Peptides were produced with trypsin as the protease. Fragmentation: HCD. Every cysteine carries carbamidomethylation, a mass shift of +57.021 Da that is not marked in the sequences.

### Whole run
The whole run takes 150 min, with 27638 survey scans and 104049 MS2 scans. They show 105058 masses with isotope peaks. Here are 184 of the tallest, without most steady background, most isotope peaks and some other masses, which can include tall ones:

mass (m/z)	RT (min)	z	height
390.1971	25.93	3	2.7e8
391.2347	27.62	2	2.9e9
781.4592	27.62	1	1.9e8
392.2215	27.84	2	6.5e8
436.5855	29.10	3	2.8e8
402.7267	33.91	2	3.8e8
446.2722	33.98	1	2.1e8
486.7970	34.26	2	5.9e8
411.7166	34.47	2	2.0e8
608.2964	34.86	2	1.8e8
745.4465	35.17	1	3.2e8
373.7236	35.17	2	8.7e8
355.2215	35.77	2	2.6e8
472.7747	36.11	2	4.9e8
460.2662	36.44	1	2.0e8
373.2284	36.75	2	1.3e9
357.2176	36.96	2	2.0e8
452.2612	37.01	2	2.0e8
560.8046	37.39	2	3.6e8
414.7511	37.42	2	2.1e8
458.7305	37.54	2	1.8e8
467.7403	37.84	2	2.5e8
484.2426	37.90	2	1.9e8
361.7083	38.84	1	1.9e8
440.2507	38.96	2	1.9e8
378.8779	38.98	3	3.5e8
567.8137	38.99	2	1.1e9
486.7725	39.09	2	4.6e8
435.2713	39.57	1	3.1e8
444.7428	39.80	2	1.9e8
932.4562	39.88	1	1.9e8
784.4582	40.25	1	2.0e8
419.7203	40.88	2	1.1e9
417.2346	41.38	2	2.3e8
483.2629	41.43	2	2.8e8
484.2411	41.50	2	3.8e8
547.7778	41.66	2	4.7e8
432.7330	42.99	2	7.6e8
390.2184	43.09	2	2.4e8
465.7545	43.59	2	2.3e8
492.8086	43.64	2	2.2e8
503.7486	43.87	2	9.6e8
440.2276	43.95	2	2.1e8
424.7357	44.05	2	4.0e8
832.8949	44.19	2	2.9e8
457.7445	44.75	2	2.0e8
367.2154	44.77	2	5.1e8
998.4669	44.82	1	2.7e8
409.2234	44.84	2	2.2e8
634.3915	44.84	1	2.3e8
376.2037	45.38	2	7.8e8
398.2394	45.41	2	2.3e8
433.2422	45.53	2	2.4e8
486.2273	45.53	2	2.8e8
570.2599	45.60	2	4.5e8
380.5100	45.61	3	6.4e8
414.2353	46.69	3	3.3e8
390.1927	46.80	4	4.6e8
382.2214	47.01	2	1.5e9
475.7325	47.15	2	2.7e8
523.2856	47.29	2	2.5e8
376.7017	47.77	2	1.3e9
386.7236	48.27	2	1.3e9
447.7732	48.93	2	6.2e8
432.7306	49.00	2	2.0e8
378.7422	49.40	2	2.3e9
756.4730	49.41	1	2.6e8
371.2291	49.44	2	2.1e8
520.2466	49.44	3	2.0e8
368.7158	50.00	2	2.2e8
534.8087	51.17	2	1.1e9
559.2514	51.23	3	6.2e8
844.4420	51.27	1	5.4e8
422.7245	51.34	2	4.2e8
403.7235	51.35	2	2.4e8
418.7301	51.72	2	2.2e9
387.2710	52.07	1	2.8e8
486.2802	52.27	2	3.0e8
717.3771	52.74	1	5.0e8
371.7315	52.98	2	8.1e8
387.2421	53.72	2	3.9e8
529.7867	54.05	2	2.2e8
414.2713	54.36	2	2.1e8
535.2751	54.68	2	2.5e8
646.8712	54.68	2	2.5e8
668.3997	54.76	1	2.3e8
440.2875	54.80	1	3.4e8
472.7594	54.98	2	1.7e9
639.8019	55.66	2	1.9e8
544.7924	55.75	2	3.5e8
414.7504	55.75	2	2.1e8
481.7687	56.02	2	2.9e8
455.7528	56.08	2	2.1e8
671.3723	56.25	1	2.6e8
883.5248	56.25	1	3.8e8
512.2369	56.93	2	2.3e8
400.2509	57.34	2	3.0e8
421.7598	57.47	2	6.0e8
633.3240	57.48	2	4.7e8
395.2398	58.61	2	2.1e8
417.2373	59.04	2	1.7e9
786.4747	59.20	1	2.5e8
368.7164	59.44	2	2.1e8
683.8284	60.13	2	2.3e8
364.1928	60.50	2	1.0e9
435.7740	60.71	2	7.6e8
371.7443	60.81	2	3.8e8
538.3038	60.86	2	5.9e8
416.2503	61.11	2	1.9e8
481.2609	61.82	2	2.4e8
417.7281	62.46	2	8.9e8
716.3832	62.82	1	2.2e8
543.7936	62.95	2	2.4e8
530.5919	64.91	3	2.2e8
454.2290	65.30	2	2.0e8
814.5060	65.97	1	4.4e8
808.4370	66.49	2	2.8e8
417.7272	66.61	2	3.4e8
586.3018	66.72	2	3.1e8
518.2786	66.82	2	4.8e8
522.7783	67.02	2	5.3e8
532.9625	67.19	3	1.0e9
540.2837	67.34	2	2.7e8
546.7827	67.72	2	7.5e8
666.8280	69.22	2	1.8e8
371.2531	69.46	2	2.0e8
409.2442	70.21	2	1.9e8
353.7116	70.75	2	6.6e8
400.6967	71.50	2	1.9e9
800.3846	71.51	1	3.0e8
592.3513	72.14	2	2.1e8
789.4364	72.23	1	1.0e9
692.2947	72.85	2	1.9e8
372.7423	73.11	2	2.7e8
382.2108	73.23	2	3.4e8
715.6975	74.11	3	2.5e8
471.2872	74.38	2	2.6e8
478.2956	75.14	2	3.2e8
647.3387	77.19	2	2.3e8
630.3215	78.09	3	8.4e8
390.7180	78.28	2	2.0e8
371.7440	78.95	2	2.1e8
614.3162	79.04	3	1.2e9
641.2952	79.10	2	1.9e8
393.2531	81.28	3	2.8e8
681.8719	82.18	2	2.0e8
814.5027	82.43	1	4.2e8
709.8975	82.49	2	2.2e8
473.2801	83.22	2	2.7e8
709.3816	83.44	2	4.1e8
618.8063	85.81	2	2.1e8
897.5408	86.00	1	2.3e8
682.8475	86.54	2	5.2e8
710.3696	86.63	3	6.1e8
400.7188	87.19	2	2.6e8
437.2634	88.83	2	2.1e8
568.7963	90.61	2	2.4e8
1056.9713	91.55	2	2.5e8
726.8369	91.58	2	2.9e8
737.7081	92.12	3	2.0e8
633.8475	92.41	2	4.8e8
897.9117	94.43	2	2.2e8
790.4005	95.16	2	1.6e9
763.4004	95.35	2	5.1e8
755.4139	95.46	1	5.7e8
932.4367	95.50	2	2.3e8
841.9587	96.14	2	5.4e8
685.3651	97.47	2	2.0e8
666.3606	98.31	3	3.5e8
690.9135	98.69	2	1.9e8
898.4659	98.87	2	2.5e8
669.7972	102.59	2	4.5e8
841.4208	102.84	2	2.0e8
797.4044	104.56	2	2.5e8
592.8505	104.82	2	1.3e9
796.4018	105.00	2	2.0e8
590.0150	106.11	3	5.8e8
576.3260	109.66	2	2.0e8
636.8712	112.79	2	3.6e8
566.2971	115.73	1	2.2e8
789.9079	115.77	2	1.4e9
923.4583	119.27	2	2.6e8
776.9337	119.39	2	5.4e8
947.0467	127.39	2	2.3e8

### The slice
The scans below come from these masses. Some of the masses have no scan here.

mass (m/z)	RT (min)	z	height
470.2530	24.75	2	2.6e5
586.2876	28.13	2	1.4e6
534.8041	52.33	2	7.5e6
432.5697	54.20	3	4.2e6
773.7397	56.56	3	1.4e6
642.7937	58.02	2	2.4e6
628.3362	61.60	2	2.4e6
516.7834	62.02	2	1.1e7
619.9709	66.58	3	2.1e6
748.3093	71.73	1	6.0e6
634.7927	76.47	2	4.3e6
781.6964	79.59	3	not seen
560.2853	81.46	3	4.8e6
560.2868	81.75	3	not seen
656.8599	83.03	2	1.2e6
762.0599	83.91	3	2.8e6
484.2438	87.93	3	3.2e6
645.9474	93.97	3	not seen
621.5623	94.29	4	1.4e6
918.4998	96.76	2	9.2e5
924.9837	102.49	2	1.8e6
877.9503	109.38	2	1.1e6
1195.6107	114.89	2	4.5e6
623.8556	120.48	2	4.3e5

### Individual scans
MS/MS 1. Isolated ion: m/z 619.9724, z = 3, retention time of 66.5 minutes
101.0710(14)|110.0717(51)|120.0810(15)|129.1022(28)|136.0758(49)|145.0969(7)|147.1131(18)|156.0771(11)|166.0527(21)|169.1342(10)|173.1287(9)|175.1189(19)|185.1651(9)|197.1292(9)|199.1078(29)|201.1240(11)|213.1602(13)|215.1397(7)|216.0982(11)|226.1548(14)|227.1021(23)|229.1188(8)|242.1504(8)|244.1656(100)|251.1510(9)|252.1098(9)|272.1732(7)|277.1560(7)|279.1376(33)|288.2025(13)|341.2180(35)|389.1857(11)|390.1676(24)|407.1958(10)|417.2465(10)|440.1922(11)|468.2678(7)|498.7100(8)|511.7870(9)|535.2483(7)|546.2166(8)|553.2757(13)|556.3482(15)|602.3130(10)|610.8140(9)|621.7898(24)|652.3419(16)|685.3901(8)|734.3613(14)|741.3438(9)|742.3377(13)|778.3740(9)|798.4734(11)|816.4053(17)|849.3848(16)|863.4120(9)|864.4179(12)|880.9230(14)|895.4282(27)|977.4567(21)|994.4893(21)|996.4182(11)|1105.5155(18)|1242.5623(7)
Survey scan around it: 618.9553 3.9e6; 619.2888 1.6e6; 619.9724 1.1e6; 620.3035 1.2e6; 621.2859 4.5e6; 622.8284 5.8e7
Best candidate: PEYLLHQQDTTDEIR, 0.99
Assignments: y1 175.1189, y2 288.2025, y3 417.2465, y6 734.3613, y7 849.3848, y8 977.4567, y9 1105.5155, y10 1242.5623, y10^2 621.7898, y13^2 816.4053, y14^2 880.9230, b2 227.1021, b3 390.1676, b7-NH3 864.4179, a2 199.1078, immonium Q 101.0710, immonium H 110.0717, immonium Y 136.0758

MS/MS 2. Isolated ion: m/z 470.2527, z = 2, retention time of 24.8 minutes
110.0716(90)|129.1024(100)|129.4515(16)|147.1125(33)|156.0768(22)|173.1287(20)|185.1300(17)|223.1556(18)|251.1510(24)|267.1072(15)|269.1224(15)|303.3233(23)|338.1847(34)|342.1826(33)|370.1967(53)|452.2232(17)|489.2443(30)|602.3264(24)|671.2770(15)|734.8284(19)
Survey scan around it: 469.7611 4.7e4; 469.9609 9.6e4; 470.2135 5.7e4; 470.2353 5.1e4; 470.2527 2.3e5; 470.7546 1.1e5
Best candidate: not identified

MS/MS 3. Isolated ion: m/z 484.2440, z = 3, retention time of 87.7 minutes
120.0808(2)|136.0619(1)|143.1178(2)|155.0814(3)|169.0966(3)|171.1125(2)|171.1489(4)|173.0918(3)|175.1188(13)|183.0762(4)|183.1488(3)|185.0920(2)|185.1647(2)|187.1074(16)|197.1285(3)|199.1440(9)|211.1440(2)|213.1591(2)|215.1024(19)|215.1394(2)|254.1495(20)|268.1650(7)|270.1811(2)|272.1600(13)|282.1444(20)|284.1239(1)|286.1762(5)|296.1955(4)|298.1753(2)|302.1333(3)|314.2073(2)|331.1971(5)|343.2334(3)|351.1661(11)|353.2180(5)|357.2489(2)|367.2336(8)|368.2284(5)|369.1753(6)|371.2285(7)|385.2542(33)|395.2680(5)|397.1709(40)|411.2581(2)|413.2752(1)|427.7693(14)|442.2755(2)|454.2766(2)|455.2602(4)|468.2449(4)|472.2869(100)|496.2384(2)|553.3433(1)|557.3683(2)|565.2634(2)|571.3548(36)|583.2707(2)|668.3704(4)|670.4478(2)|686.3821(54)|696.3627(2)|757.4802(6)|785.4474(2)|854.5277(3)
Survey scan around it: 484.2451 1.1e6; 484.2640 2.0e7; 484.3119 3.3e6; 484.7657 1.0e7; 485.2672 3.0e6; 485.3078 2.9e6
Best candidate: no confident match

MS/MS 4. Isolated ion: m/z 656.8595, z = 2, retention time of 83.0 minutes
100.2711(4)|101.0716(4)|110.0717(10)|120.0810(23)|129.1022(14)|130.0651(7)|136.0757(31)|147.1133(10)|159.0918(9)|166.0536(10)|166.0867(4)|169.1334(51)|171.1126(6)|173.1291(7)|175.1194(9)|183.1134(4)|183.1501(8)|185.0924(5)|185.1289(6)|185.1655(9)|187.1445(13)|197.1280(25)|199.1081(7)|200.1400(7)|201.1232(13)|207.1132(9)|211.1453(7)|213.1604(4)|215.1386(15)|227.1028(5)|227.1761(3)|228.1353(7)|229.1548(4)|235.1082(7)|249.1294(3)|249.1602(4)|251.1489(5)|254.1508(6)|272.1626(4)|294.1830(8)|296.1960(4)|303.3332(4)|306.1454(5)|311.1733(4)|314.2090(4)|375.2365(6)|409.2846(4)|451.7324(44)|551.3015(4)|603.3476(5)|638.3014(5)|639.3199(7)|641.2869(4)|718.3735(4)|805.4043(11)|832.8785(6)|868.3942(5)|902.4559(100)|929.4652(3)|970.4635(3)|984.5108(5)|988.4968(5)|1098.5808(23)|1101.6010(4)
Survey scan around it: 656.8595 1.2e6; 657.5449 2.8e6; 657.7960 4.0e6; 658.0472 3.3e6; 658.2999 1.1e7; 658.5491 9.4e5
Best candidate: LTPVPSDIDISR, 0.99
Assignments: y1 175.1194, y3 375.2365, y5 603.3476, y6 718.3735, y7 805.4043, y8 902.4559, y8^2 451.7324, y10 1098.5808, b2 215.1386, y9-NH3 984.5108, b2-H2O 197.1280, b3-H2O 294.1830, a2 187.1445, int. TP-CO 171.1126, int. IS-CO 173.1291, int. IS-H2O 183.1134, int. PS 185.0924, int. TP 199.1081, int. IS 201.1232

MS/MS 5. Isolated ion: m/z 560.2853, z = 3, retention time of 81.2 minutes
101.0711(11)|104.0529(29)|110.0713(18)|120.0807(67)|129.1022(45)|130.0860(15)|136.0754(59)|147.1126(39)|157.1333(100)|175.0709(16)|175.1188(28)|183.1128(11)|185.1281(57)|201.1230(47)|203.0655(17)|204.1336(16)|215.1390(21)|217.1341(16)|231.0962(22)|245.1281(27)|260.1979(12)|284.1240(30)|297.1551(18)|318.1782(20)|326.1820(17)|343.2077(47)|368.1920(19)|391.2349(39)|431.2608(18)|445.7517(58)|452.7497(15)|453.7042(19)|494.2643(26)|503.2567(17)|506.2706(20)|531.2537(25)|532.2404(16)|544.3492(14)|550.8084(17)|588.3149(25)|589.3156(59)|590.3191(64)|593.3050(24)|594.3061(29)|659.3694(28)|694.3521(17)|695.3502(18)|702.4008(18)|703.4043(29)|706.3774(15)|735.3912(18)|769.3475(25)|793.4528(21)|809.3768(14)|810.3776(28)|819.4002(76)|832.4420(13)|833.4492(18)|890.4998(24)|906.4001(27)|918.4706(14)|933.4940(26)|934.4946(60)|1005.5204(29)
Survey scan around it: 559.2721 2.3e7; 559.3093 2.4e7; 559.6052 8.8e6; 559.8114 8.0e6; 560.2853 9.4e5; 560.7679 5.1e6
Best candidate: PAQAYVSQQDSLPFK, 0.80; alternatively something else, 0.20
Assignments: y1 147.1126, y3 391.2349, y6 706.3774, b3 297.1551, b4 368.1920, b5 531.2537, y1-H2O 129.1022, y1-NH3 130.0860, a5 503.2567, immonium Q 101.0711, immonium F 120.0807, immonium Y 136.0754

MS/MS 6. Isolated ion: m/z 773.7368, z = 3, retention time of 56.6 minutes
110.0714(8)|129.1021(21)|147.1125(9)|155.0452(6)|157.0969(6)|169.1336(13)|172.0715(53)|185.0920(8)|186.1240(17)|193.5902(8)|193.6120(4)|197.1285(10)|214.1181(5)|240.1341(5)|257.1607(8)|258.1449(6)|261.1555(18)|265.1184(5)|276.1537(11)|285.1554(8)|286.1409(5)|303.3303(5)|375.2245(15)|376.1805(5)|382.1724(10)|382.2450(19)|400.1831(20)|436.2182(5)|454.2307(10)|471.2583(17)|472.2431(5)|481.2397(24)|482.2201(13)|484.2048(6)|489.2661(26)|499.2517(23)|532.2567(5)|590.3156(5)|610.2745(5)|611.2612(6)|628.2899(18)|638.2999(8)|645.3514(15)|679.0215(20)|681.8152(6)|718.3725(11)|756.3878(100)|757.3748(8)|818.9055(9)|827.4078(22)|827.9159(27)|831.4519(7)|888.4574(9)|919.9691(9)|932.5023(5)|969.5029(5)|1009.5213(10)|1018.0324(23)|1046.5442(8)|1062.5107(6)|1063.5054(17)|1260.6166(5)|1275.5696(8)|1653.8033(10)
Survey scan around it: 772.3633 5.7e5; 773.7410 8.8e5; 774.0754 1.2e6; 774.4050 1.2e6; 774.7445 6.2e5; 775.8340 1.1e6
Best candidate: GNIPVGKPGSGATHNTLGATLDNK, 0.99
Assignments: y1 147.1125, y2 261.1555, y3 376.1805, y4 489.2661, y5 590.3156, y7 718.3725, y8 831.4519, y9 932.5023, y10 1046.5442, y17 1653.8033, y17^2 827.4078, y19^2 919.9691, y20^2 969.5029, y21^2 1018.0324, y21^3 679.0215, b2 172.0715, b3 285.1554, y1-H2O 129.1021, y4-H2O 471.2583, y4-NH3 472.2431, y17-NH3^2 818.9055, y21-NH3^2 1009.5213, b2-NH3 155.0452, a3 257.1607, int. PVGK 382.2450, immonium H 110.0714, y17^2 M+1 827.9159

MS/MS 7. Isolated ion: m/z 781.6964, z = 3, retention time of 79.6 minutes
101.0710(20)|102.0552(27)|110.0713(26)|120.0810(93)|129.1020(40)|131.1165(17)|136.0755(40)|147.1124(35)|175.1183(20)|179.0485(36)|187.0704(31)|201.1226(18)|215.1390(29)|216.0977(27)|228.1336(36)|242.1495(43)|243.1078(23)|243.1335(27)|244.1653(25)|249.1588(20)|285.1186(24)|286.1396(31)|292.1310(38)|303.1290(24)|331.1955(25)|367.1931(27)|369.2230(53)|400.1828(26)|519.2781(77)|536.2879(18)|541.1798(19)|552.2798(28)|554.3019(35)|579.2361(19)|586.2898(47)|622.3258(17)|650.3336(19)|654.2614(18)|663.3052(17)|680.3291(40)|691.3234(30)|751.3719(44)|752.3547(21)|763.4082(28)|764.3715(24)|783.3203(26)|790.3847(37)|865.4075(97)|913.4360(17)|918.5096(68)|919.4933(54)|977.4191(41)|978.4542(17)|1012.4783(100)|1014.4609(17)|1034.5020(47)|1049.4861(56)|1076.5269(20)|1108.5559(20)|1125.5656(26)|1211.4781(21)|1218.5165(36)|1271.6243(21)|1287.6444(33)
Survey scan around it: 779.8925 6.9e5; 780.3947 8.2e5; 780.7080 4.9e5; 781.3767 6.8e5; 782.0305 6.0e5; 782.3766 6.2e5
Best candidate: LQNTSNSTDAGELFNAQNAGYK, 0.90
Assignments: y1 147.1124, y3 367.1931, y5 552.2798, y6 680.3291, y7 751.3719, y8 865.4075, y9 1012.4783, y10 1125.5656, b2 242.1495, b12 1218.5165, y1-H2O 129.1020, y6-NH3 663.3052, int. NAG 243.1078, int. NTS-H2O 285.1186, int. NTS 303.1290, immonium Q 101.0710, immonium E 102.0552, immonium F 120.0810, immonium Y 136.0755

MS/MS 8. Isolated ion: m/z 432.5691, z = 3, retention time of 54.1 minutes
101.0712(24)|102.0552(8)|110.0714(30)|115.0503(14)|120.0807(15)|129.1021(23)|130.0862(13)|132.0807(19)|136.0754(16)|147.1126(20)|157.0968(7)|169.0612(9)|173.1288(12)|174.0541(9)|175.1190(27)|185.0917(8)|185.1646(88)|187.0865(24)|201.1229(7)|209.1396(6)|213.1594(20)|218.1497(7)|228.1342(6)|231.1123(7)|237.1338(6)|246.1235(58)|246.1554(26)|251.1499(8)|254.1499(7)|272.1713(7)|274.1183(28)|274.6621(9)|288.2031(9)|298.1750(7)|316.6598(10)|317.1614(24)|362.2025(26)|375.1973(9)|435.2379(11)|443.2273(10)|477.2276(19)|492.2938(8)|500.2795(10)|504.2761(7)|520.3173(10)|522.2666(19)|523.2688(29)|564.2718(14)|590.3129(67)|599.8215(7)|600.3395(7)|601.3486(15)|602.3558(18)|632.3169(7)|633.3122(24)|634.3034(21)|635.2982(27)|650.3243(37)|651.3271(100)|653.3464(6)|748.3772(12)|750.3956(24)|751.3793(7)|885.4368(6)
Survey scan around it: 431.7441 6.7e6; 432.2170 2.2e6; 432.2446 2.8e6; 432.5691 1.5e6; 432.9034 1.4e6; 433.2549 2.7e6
Best candidate: PSILHLSGEGSAK, 0.99
Assignments: y1 147.1126, y2 218.1497, y4 362.2025, y5^2 246.1235, y7 635.2982, y8 748.3772, y9 885.4368, y9^2 443.2273, y12^2 599.8215, b2 185.0917, b3 298.1750, b5^2 274.6621, y1-H2O 129.1021, y1-NH3 130.0862, y2-NH3 201.1229, a2 157.0968, immonium E 102.0552, immonium H 110.0714

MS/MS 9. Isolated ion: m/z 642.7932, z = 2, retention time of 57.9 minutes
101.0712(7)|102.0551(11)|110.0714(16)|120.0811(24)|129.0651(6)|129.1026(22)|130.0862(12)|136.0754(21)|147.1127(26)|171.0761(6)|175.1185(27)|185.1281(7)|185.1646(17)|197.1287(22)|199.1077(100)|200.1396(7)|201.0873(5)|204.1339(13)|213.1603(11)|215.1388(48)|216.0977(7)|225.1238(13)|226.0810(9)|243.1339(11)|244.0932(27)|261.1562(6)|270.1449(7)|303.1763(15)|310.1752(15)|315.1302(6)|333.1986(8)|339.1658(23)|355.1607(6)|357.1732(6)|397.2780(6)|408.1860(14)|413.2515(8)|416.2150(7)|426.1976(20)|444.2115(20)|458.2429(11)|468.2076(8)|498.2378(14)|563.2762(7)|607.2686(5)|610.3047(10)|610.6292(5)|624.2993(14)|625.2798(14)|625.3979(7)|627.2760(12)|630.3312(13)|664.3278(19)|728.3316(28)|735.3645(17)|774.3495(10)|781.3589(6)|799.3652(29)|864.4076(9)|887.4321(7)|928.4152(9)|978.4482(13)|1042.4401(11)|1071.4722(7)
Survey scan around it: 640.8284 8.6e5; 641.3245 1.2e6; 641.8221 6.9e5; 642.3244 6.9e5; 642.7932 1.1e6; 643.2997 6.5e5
Best candidate: ELNEATEM(ox)FGK, 0.99
Assignments: y1 147.1127, y2 204.1339, y4 498.2378, y5 627.2760, y6 728.3316, y7 799.3652, y8 928.4152, y9 1042.4401, b2 243.1339, b3 357.1732, y1-H2O 129.1026, y1-NH3 130.0862, y6-CH4SO 664.3278, y7-CH4SO 735.3645, y7-H2O 781.3589, y8-CH4SO 864.4076, y9-CH4SO 978.4482, b2-H2O 225.1238, b3-H2O 339.1658, b4-H2O 468.2076, a1 102.0551, a2 215.1388, int. NEA 315.1302, immonium F 120.0811

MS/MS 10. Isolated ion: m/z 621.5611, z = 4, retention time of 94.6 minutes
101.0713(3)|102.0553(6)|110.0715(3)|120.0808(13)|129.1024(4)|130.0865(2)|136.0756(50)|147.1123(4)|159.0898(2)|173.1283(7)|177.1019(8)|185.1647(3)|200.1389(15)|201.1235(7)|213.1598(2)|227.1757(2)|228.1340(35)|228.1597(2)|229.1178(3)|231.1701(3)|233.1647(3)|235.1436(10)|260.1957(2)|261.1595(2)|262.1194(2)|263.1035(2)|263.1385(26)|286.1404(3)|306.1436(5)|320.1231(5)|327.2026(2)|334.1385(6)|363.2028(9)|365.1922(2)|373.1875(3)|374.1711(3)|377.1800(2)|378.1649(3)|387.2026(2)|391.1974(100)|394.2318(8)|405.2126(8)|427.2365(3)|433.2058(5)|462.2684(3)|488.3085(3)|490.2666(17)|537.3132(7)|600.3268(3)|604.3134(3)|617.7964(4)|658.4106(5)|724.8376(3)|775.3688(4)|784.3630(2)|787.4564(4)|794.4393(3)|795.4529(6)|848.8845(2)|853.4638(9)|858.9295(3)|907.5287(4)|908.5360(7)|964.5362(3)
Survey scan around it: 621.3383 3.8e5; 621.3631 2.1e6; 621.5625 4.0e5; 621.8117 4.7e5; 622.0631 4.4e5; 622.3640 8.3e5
Best candidate: SLLDHHYRPDMTTEEGLDLLK, 0.90
Assignments: y1 147.1123, y2 260.1957, y4 488.3085, y6 658.4106, y7 787.4564, y7^2 394.2318, b2 201.1235, b10^2 617.7964, b13^2 784.3630, b14^2 848.8845, y1-H2O 129.1024, y1-NH3 130.0865, b12-H2O^2 724.8376, b13-H2O^2 775.3688, a2 173.1283, int. GLD 286.1404, immonium E 102.0553, immonium H 110.0715, immonium Y 136.0756

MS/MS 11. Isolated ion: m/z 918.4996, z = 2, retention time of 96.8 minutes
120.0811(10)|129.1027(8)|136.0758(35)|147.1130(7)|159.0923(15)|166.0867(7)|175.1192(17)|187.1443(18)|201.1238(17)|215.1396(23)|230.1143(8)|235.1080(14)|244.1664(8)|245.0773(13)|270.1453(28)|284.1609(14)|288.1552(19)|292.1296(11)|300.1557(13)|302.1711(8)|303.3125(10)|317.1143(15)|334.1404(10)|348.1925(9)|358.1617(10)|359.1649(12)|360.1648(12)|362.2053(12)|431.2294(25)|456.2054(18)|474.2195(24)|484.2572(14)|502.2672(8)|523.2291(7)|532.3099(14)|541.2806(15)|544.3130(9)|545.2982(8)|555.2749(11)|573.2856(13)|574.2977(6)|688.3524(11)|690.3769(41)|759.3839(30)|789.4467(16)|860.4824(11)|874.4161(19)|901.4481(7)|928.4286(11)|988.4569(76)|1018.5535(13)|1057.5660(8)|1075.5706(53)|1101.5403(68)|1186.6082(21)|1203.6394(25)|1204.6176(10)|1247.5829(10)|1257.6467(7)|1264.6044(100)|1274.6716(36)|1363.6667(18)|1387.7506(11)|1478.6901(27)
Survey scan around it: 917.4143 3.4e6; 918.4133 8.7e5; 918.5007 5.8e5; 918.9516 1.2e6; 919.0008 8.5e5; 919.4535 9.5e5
Best candidate: TLSFLAQGGTAVGTGLNTK, 0.99
Assignments: y1 147.1130, y3 362.2053, y5 532.3099, y7 690.3769, y8 789.4467, y9 860.4824, y11 1018.5535, y12 1075.5706, y14 1274.6716, y15 1387.7506, b2 215.1396, b3 302.1711, b13 1203.6394, y1-H2O 129.1027, y12-H2O 1057.5660, y14-NH3 1257.6467, b3-H2O 284.1609, b4-H2O 431.2294, b5-H2O 544.3130, b13-NH3 1186.6082, a2 187.1443, int. GTA 230.1143, int. LSF 348.1925, immonium F 120.0811

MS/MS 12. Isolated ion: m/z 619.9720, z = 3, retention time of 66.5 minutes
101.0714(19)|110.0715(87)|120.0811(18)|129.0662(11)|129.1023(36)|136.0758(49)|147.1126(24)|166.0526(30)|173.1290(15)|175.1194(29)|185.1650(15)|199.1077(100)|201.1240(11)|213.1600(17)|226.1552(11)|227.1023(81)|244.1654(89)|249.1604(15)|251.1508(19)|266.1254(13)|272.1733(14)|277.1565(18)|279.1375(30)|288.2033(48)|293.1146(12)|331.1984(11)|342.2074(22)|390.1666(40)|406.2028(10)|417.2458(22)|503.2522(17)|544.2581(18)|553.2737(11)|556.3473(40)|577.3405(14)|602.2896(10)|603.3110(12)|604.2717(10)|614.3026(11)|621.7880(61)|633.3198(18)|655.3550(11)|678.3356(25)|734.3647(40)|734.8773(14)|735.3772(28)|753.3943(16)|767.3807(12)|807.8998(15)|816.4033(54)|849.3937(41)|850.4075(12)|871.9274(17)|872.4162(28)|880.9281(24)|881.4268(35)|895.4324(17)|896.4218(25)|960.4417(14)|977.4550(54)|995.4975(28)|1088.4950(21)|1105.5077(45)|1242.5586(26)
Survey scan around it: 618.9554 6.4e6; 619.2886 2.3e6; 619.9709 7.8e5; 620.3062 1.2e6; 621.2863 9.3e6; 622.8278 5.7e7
Same precursor as scan 1 and at about the same time. Shared peaks include that scan's y6, y7, y8, y9, y10, y10^2, y13^2 and y14^2.
Best candidate: PEYLLHQQDTTDEIR, 0.99
Assignments: y1 175.1194, y2 288.2033, y3 417.2458, y5 633.3198, y6 734.3647, y7 849.3937, y8 977.4550, y9 1105.5077, y10 1242.5586, y10^2 621.7880, y11^2 678.3356, y12^2 734.8773, y13^2 816.4033, y14^2 880.9281, b2 227.1023, b3 390.1666, b4 503.2522, b6 753.3943, y9-NH3 1088.4950, y9-H2O^2 544.2581, y13-NH3^2 807.8998, y14-H2O^2 871.9274, y14-NH3^2 872.4162, b6-H2O 735.3772, a2 199.1077, parent-NH3^3 614.3026, int. YL-CO 249.1604, int. LH 251.1508, int. HQ 266.1254, int. YL 277.1565, int. EY 293.1146, immonium Q 101.0714, immonium H 110.0715, immonium Y 136.0758, y14^2 M+1 881.4268

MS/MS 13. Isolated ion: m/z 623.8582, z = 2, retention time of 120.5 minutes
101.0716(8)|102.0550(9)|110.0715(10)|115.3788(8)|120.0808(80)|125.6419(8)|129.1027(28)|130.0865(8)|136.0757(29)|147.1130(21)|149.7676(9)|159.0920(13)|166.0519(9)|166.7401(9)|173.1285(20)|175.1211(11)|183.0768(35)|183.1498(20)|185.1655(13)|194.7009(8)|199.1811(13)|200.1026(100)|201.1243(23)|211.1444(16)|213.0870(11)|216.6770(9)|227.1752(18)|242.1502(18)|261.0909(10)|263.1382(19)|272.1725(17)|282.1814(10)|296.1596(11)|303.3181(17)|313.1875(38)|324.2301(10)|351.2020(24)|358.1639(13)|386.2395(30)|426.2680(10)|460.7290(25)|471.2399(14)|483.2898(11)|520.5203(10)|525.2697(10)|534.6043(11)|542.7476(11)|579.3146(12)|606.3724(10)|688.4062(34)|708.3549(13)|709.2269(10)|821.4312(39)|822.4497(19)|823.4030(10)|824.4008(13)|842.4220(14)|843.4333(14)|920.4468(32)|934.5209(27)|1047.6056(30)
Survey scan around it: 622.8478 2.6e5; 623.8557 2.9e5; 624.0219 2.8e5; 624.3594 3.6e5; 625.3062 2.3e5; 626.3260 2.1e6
Best candidate: AQLLIEDIFGK, 0.99
Assignments: y1 147.1130, y3 351.2020, y5 579.3146, y6 708.3549, y7 821.4312, y8 934.5209, y9 1047.6056, b2 200.1026, b3 313.1875, b4 426.2680, y1-H2O 129.1027, y1-NH3 130.0865, b2-NH3 183.0768, b3-NH3 296.1596, immonium Q 101.0716, immonium E 102.0550, immonium F 120.0808

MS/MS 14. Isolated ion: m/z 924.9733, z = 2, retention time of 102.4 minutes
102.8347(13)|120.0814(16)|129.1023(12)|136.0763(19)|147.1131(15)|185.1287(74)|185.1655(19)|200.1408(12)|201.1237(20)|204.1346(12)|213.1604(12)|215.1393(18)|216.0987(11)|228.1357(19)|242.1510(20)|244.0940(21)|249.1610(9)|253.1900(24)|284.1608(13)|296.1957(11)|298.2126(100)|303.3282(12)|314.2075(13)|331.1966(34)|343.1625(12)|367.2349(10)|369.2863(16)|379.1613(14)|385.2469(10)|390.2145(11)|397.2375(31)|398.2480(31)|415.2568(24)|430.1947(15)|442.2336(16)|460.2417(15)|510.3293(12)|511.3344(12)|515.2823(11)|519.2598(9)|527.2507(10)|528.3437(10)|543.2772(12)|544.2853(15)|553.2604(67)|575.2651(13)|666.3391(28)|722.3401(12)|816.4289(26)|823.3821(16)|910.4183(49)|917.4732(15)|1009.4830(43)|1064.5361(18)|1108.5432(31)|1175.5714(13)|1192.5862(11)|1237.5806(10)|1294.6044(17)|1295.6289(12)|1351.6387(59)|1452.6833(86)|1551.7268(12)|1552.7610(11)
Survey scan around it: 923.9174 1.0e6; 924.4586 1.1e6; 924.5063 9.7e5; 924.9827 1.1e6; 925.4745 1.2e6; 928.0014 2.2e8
Best candidate: LALVTGGEVVSTFDEPSK, 0.90
Assignments: y1 147.1131, y3 331.1966, y4 460.2417, y5 575.2651, y6 722.3401, y7 823.3821, y8 910.4183, y9 1009.4830, y10 1108.5432, y11 1237.5806, y12 1294.6044, y13 1351.6387, y14 1452.6833, y15 1551.7268, b2 185.1287, b3 298.2126, y1-H2O 129.1023, y4-H2O 442.2336, int. LV-CO 185.1655, int. VT 201.1237, int. LV 213.1604, int. TGG 216.0987, int. GGE 244.0940, int. LVT-H2O 296.1957, int. LVT 314.2075, int. GGEV 343.1625, int. ALVT 385.2469, immonium F 120.0814

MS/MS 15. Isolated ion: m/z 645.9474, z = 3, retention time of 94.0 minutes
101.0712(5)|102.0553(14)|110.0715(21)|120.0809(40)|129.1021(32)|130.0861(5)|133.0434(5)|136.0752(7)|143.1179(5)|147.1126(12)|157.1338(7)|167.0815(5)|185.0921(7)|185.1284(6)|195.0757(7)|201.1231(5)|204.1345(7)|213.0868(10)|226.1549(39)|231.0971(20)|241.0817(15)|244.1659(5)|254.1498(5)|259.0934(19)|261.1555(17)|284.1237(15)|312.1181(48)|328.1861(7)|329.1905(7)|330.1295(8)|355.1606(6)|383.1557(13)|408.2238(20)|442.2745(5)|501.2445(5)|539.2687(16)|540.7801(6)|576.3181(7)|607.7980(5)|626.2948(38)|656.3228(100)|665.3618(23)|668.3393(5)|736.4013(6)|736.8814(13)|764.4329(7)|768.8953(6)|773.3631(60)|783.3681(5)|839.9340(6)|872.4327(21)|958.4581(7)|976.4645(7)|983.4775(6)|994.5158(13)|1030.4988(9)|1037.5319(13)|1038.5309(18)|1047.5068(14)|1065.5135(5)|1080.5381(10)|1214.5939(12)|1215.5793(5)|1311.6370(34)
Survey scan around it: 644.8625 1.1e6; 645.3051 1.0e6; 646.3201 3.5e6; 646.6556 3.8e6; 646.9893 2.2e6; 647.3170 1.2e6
Best candidate: STCACFEPSLDYCVVK, 0.80; alternatively something else, 0.20
Assignments: y1 147.1126, y5 668.3393, y6 783.3681, y8 983.4775, y9 1080.5381, y9^2 540.7801, y1-H2O 129.1021, y1-NH3 130.0861, immonium E 102.0553, immonium F 120.0809, immonium C(cam) 133.0434, immonium Y 136.0752

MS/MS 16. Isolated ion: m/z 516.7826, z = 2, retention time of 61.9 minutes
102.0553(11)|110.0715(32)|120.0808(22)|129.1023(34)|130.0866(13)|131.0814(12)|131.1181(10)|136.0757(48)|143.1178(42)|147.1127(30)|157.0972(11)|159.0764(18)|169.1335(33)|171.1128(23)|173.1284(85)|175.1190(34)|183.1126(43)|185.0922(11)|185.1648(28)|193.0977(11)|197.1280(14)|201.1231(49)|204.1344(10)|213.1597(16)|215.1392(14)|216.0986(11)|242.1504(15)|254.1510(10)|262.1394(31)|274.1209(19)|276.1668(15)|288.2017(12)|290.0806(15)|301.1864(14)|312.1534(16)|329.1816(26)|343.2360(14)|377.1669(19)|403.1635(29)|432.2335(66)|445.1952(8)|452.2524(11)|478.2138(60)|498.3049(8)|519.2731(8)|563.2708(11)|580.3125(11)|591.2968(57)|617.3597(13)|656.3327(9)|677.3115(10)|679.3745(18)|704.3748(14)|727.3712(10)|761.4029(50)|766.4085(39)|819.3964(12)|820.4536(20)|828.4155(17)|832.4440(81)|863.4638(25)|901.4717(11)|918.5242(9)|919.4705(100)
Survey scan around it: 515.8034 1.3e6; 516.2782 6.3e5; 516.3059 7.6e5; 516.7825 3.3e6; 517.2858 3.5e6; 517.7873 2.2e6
Best candidate: ISAGIITDDK, 0.99
Assignments: y1 147.1127, y2 262.1394, y3 377.1669, y4 478.2138, y5 591.2968, y6 704.3748, y7 761.4029, y8 832.4440, y9 919.4705, b2 201.1231, b4 329.1816, y1-H2O 129.1023, y1-NH3 130.0866, b2-H2O 183.1126, b3-H2O 254.1510, a2 173.1284, a4 301.1864, int. SA-CO 131.0814, int. GI-CO 143.1178, int. SA 159.0764, int. GI 171.1128, int. IT-H2O 197.1280, int. IT 215.1392, int. SAG 216.0986, int. AGI 242.1504, int. ITDD 445.1952

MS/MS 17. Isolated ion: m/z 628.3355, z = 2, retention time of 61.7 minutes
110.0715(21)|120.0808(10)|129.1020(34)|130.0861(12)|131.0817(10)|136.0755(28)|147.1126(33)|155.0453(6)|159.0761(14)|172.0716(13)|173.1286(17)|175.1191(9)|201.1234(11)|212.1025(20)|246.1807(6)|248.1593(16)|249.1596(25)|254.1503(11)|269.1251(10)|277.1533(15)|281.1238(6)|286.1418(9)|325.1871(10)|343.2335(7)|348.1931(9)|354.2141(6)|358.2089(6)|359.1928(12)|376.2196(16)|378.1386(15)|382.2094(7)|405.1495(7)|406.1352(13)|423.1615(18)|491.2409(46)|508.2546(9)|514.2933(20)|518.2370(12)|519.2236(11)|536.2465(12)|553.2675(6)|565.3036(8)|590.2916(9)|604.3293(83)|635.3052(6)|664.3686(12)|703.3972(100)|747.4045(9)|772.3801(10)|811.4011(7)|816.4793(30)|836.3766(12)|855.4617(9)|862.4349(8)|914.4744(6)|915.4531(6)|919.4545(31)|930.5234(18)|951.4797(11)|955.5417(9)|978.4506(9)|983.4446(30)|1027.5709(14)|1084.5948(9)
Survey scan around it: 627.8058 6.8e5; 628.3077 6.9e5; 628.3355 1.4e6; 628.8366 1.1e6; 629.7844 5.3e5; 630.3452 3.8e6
Best candidate: GNGPNLVIDQTK, 0.99
Assignments: y1 147.1126, y2 248.1593, y3 376.2196, y4 491.2409, y5 604.3293, y6 703.3972, y7 816.4793, y8 930.5234, y9 1027.5709, y9^2 514.2933, y10 1084.5948, b2 172.0716, b6 553.2675, y1-H2O 129.1020, y1-NH3 130.0861, y3-H2O 358.2089, y3-NH3 359.1928, b2-NH3 155.0453, b5-NH3 423.1615, b6-NH3 536.2465, b7-NH3 635.3052, b8-H2O 747.4045, b9-H2O 862.4349, int. PN 212.1025, int. NGP 269.1251, int. PNL 325.1871, int. GPNL 382.2094

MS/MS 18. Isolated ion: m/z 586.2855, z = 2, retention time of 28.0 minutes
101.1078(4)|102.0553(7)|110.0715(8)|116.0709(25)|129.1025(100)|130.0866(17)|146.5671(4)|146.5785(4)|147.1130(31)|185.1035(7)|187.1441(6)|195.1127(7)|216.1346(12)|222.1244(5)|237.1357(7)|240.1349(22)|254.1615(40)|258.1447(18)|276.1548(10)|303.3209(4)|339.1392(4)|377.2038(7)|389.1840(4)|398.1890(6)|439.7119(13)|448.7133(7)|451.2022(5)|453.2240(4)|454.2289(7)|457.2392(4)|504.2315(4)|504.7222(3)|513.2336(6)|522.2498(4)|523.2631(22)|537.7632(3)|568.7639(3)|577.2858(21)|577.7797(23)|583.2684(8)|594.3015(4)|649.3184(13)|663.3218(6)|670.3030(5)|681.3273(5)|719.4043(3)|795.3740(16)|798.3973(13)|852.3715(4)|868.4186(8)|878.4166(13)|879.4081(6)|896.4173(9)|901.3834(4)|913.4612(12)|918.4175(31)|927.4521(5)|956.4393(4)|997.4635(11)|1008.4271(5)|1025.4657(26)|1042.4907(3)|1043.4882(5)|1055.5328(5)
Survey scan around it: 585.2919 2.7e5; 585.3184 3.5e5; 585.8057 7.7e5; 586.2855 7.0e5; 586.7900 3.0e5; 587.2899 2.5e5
Best candidate: PRPGDASNTEK, 0.99
Assignments: y1 147.1130, y2 276.1548, y3 377.2038, y6 649.3184, y9 918.4175, y10^2 537.7632, b2 254.1615, b5 523.2631, b6 594.3015, b7 681.3273, b8 795.3740, b8^2 398.1890, b9 896.4173, b9^2 448.7133, b10 1025.4657, b10^2 513.2336, y1-H2O 129.1025, y1-NH3 130.0866, y2-H2O 258.1447, y9-NH3 901.3834, y9-NH3^2 451.2022, b2-NH3 237.1357, b7-H2O 663.3218, b8-H2O^2 389.1840, b9-H2O 878.4166, b9-NH3 879.4081, b9-H2O^2 439.7119, b10-NH3 1008.4271, b10-H2O^2 504.2315, b10-NH3^2 504.7222, parent-H2O^2 577.2858, parent-NH3^2 577.7797, immonium K 101.1078, immonium E 102.0553

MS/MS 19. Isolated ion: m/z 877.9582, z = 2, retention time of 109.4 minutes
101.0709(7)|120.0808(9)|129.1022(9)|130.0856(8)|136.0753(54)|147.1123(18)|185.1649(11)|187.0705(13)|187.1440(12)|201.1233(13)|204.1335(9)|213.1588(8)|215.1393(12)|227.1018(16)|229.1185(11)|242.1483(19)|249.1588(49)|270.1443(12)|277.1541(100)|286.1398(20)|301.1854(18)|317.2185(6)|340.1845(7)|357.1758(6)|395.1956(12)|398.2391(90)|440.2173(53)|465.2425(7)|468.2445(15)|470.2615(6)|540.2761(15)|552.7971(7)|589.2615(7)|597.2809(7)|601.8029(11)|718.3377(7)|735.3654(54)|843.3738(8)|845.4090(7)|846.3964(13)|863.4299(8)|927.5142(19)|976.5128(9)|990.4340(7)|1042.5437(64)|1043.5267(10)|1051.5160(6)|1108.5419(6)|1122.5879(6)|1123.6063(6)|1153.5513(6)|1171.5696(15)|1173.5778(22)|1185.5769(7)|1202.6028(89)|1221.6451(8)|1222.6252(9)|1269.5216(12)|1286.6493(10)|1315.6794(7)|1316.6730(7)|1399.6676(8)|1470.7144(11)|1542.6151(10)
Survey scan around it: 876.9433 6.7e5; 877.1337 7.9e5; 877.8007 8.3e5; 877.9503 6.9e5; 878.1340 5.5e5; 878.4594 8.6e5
Best candidate: YLYLPEIQPYDNVK, 0.99
Assignments: y1 147.1123, y6 735.3654, y7 863.4299, y8 976.5128, y10 1202.6028, y10^2 601.8029, y11 1315.6794, b2 277.1541, b3 440.2173, y1-H2O 129.1022, y1-NH3 130.0856, y6-NH3 718.3377, y7-H2O 845.4090, y7-NH3 846.3964, y10-NH3 1185.5769, a2 249.1588, int. PE 227.1018, int. IQ 242.1483, int. LPE 340.1845, int. PEIQ 468.2445, int. PYDNV 589.2615, immonium Q 101.0709, immonium Y 136.0753, y11 M+1 1316.6730

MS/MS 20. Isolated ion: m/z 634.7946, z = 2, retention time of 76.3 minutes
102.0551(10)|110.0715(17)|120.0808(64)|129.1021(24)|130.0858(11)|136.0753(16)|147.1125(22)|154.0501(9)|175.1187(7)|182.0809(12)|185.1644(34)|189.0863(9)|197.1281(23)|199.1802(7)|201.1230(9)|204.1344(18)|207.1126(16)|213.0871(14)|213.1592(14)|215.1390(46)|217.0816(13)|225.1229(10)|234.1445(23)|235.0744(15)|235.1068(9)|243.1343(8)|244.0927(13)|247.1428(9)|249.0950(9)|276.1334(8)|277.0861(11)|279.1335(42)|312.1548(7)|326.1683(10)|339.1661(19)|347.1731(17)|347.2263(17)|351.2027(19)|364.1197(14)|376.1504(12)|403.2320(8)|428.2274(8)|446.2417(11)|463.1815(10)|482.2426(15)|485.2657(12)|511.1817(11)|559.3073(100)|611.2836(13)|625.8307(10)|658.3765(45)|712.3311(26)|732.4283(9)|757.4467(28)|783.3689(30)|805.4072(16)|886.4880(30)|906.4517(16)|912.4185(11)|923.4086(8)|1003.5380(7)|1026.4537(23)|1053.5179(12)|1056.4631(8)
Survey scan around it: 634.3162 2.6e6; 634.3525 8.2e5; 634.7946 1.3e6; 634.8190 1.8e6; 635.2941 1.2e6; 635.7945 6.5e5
Relative to scan 9, this peptide measures about 16.00 Da lighter. Recurring here: that scan's b2, y1 and y2. Moved by the same mass: that scan's y4 to 482.2426, y5 to 611.2836, y6 to 712.3311, y7 to 783.3689, y8 to 912.4185.
Best candidate: ELNEATEMFGK, 0.99
Assignments: y1 147.1125, y2 204.1344, y3 351.2027, y4 482.2426, y5 611.2836, y6 712.3311, y7 783.3689, y8 912.4185, y9 1026.4537, b2 243.1343, y1-H2O 129.1021, y1-NH3 130.0858, b2-H2O 225.1229, b3-H2O 339.1661, a1 102.0551, a2 215.1390, immonium F 120.0808
Probably mixed in: FSM(ox)EVVPDISK [z=2] - y2 234.1445, b2 235.1068, y3 347.2263, b4 511.1817, y5 559.3073, y6 658.3765, y7 757.4467, y8 886.4880

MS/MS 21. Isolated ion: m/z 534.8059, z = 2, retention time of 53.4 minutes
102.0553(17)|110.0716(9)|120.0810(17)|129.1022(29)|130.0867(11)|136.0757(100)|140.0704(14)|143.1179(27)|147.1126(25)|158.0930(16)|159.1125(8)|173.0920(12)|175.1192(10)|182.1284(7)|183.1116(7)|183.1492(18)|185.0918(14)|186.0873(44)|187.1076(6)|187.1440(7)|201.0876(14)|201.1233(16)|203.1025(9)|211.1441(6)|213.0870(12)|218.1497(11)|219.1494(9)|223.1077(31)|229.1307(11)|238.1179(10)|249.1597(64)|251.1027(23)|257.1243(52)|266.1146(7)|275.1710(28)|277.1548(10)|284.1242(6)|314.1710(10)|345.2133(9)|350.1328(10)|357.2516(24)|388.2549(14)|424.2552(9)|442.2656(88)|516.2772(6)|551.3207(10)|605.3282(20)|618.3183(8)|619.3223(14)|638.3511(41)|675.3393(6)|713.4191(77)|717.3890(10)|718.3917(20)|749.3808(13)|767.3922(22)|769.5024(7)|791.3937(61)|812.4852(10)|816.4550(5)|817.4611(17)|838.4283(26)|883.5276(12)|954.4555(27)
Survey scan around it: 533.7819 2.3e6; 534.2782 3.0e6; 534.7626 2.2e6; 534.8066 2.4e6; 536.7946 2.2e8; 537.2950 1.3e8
Best candidate: NAAVPASTPLK, 0.99
Assignments: y1 147.1126, y3 357.2516, y7 713.4191, y8 812.4852, y9 883.5276, y9^2 442.2656, b2 186.0873, b3 257.1243, y1-H2O 129.1022, y1-NH3 130.0867, a2 158.0930, a3 229.1307

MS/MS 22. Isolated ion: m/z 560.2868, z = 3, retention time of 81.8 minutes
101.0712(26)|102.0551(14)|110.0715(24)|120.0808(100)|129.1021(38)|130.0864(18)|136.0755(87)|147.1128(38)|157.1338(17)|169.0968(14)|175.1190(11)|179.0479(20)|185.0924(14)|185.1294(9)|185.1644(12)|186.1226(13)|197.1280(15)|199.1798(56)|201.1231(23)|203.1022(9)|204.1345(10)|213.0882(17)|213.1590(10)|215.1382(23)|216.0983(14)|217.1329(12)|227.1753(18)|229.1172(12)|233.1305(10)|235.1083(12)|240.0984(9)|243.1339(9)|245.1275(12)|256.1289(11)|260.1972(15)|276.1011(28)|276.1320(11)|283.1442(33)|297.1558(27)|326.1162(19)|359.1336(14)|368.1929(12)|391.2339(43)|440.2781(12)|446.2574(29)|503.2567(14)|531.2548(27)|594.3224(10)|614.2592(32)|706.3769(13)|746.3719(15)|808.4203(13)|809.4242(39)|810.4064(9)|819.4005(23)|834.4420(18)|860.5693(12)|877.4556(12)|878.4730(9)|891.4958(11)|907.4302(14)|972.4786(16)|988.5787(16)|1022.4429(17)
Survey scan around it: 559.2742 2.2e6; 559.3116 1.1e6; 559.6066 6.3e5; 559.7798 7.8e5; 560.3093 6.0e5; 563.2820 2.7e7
Best candidate: PAQAYVSQQDSLPFK, 0.99
Assignments: y1 147.1128, y3 391.2339, y6 706.3769, y7 834.4420, b2 169.0968, b3 297.1558, b4 368.1929, b5 531.2548, y1-H2O 129.1021, y1-NH3 130.0864, immonium Q 101.0712, immonium F 120.0808, immonium Y 136.0755

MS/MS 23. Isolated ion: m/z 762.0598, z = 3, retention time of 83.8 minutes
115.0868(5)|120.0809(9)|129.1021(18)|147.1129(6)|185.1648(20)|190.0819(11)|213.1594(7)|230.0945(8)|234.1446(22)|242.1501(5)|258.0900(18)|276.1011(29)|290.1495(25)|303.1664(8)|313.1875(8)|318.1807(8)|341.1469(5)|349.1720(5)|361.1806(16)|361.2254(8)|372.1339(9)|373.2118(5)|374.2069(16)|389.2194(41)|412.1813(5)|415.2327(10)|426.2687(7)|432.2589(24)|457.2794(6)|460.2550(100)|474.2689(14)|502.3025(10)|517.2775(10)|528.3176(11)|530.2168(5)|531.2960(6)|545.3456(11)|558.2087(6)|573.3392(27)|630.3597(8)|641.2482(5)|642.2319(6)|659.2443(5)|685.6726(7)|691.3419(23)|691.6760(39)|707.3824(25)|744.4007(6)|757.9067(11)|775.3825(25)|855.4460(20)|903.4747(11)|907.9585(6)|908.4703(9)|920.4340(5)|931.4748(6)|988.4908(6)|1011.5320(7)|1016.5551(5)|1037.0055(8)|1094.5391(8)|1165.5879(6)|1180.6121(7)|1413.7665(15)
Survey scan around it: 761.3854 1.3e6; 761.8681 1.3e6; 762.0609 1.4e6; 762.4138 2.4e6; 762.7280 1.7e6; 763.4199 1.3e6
Best candidate: VLPCNWTPGAATIKPTVEDSK, 0.99
Assignments: y1 147.1129, y2 234.1446, y3 349.1720, y7 775.3825, y8 903.4747, y9 1016.5551, y14 1413.7665, y14^2 707.3824, y15^2 757.9067, y17^2 907.9585, y19^3 691.3419, b2 213.1594, y1-H2O 129.1021, a2 185.1648, y19^3 M+1 691.6760

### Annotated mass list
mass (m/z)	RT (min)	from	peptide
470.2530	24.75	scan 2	unknown
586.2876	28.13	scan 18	PRPGDASNTEK
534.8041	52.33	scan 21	NAAVPASTPLK
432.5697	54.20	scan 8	PSILHLSGEGSAK
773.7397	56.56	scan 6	GNIPVGKPGSGATHNTLGATLDNK
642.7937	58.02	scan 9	ELNEATEM(ox)FGK
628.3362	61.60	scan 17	GNGPNLVIDQTK
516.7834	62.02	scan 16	ISAGIITDDK
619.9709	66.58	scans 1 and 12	PEYLLHQQDTTDEIR
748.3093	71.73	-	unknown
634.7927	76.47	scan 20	ELNEATEMFGK
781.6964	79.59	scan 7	LQNTSNSTDAGELFNAQNAGYK
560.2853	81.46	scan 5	PAQAYVSQQDSLPFK (uncertain)
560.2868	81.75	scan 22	PAQAYVSQQDSLPFK
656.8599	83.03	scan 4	LTPVPSDIDISR
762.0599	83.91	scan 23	VLPCNWTPGAATIKPTVEDSK
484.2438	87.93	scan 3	unknown
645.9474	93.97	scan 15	STCACFEPSLDYCVVK (uncertain)
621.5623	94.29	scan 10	SLLDHHYRPDMTTEEGLDLLK
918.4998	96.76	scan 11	TLSFLAQGGTAVGTGLNTK
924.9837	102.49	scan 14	LALVTGGEVVSTFDEPSK
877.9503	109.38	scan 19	YLYLPEIQPYDNVK
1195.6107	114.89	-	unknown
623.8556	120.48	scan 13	AQLLIEDIFGK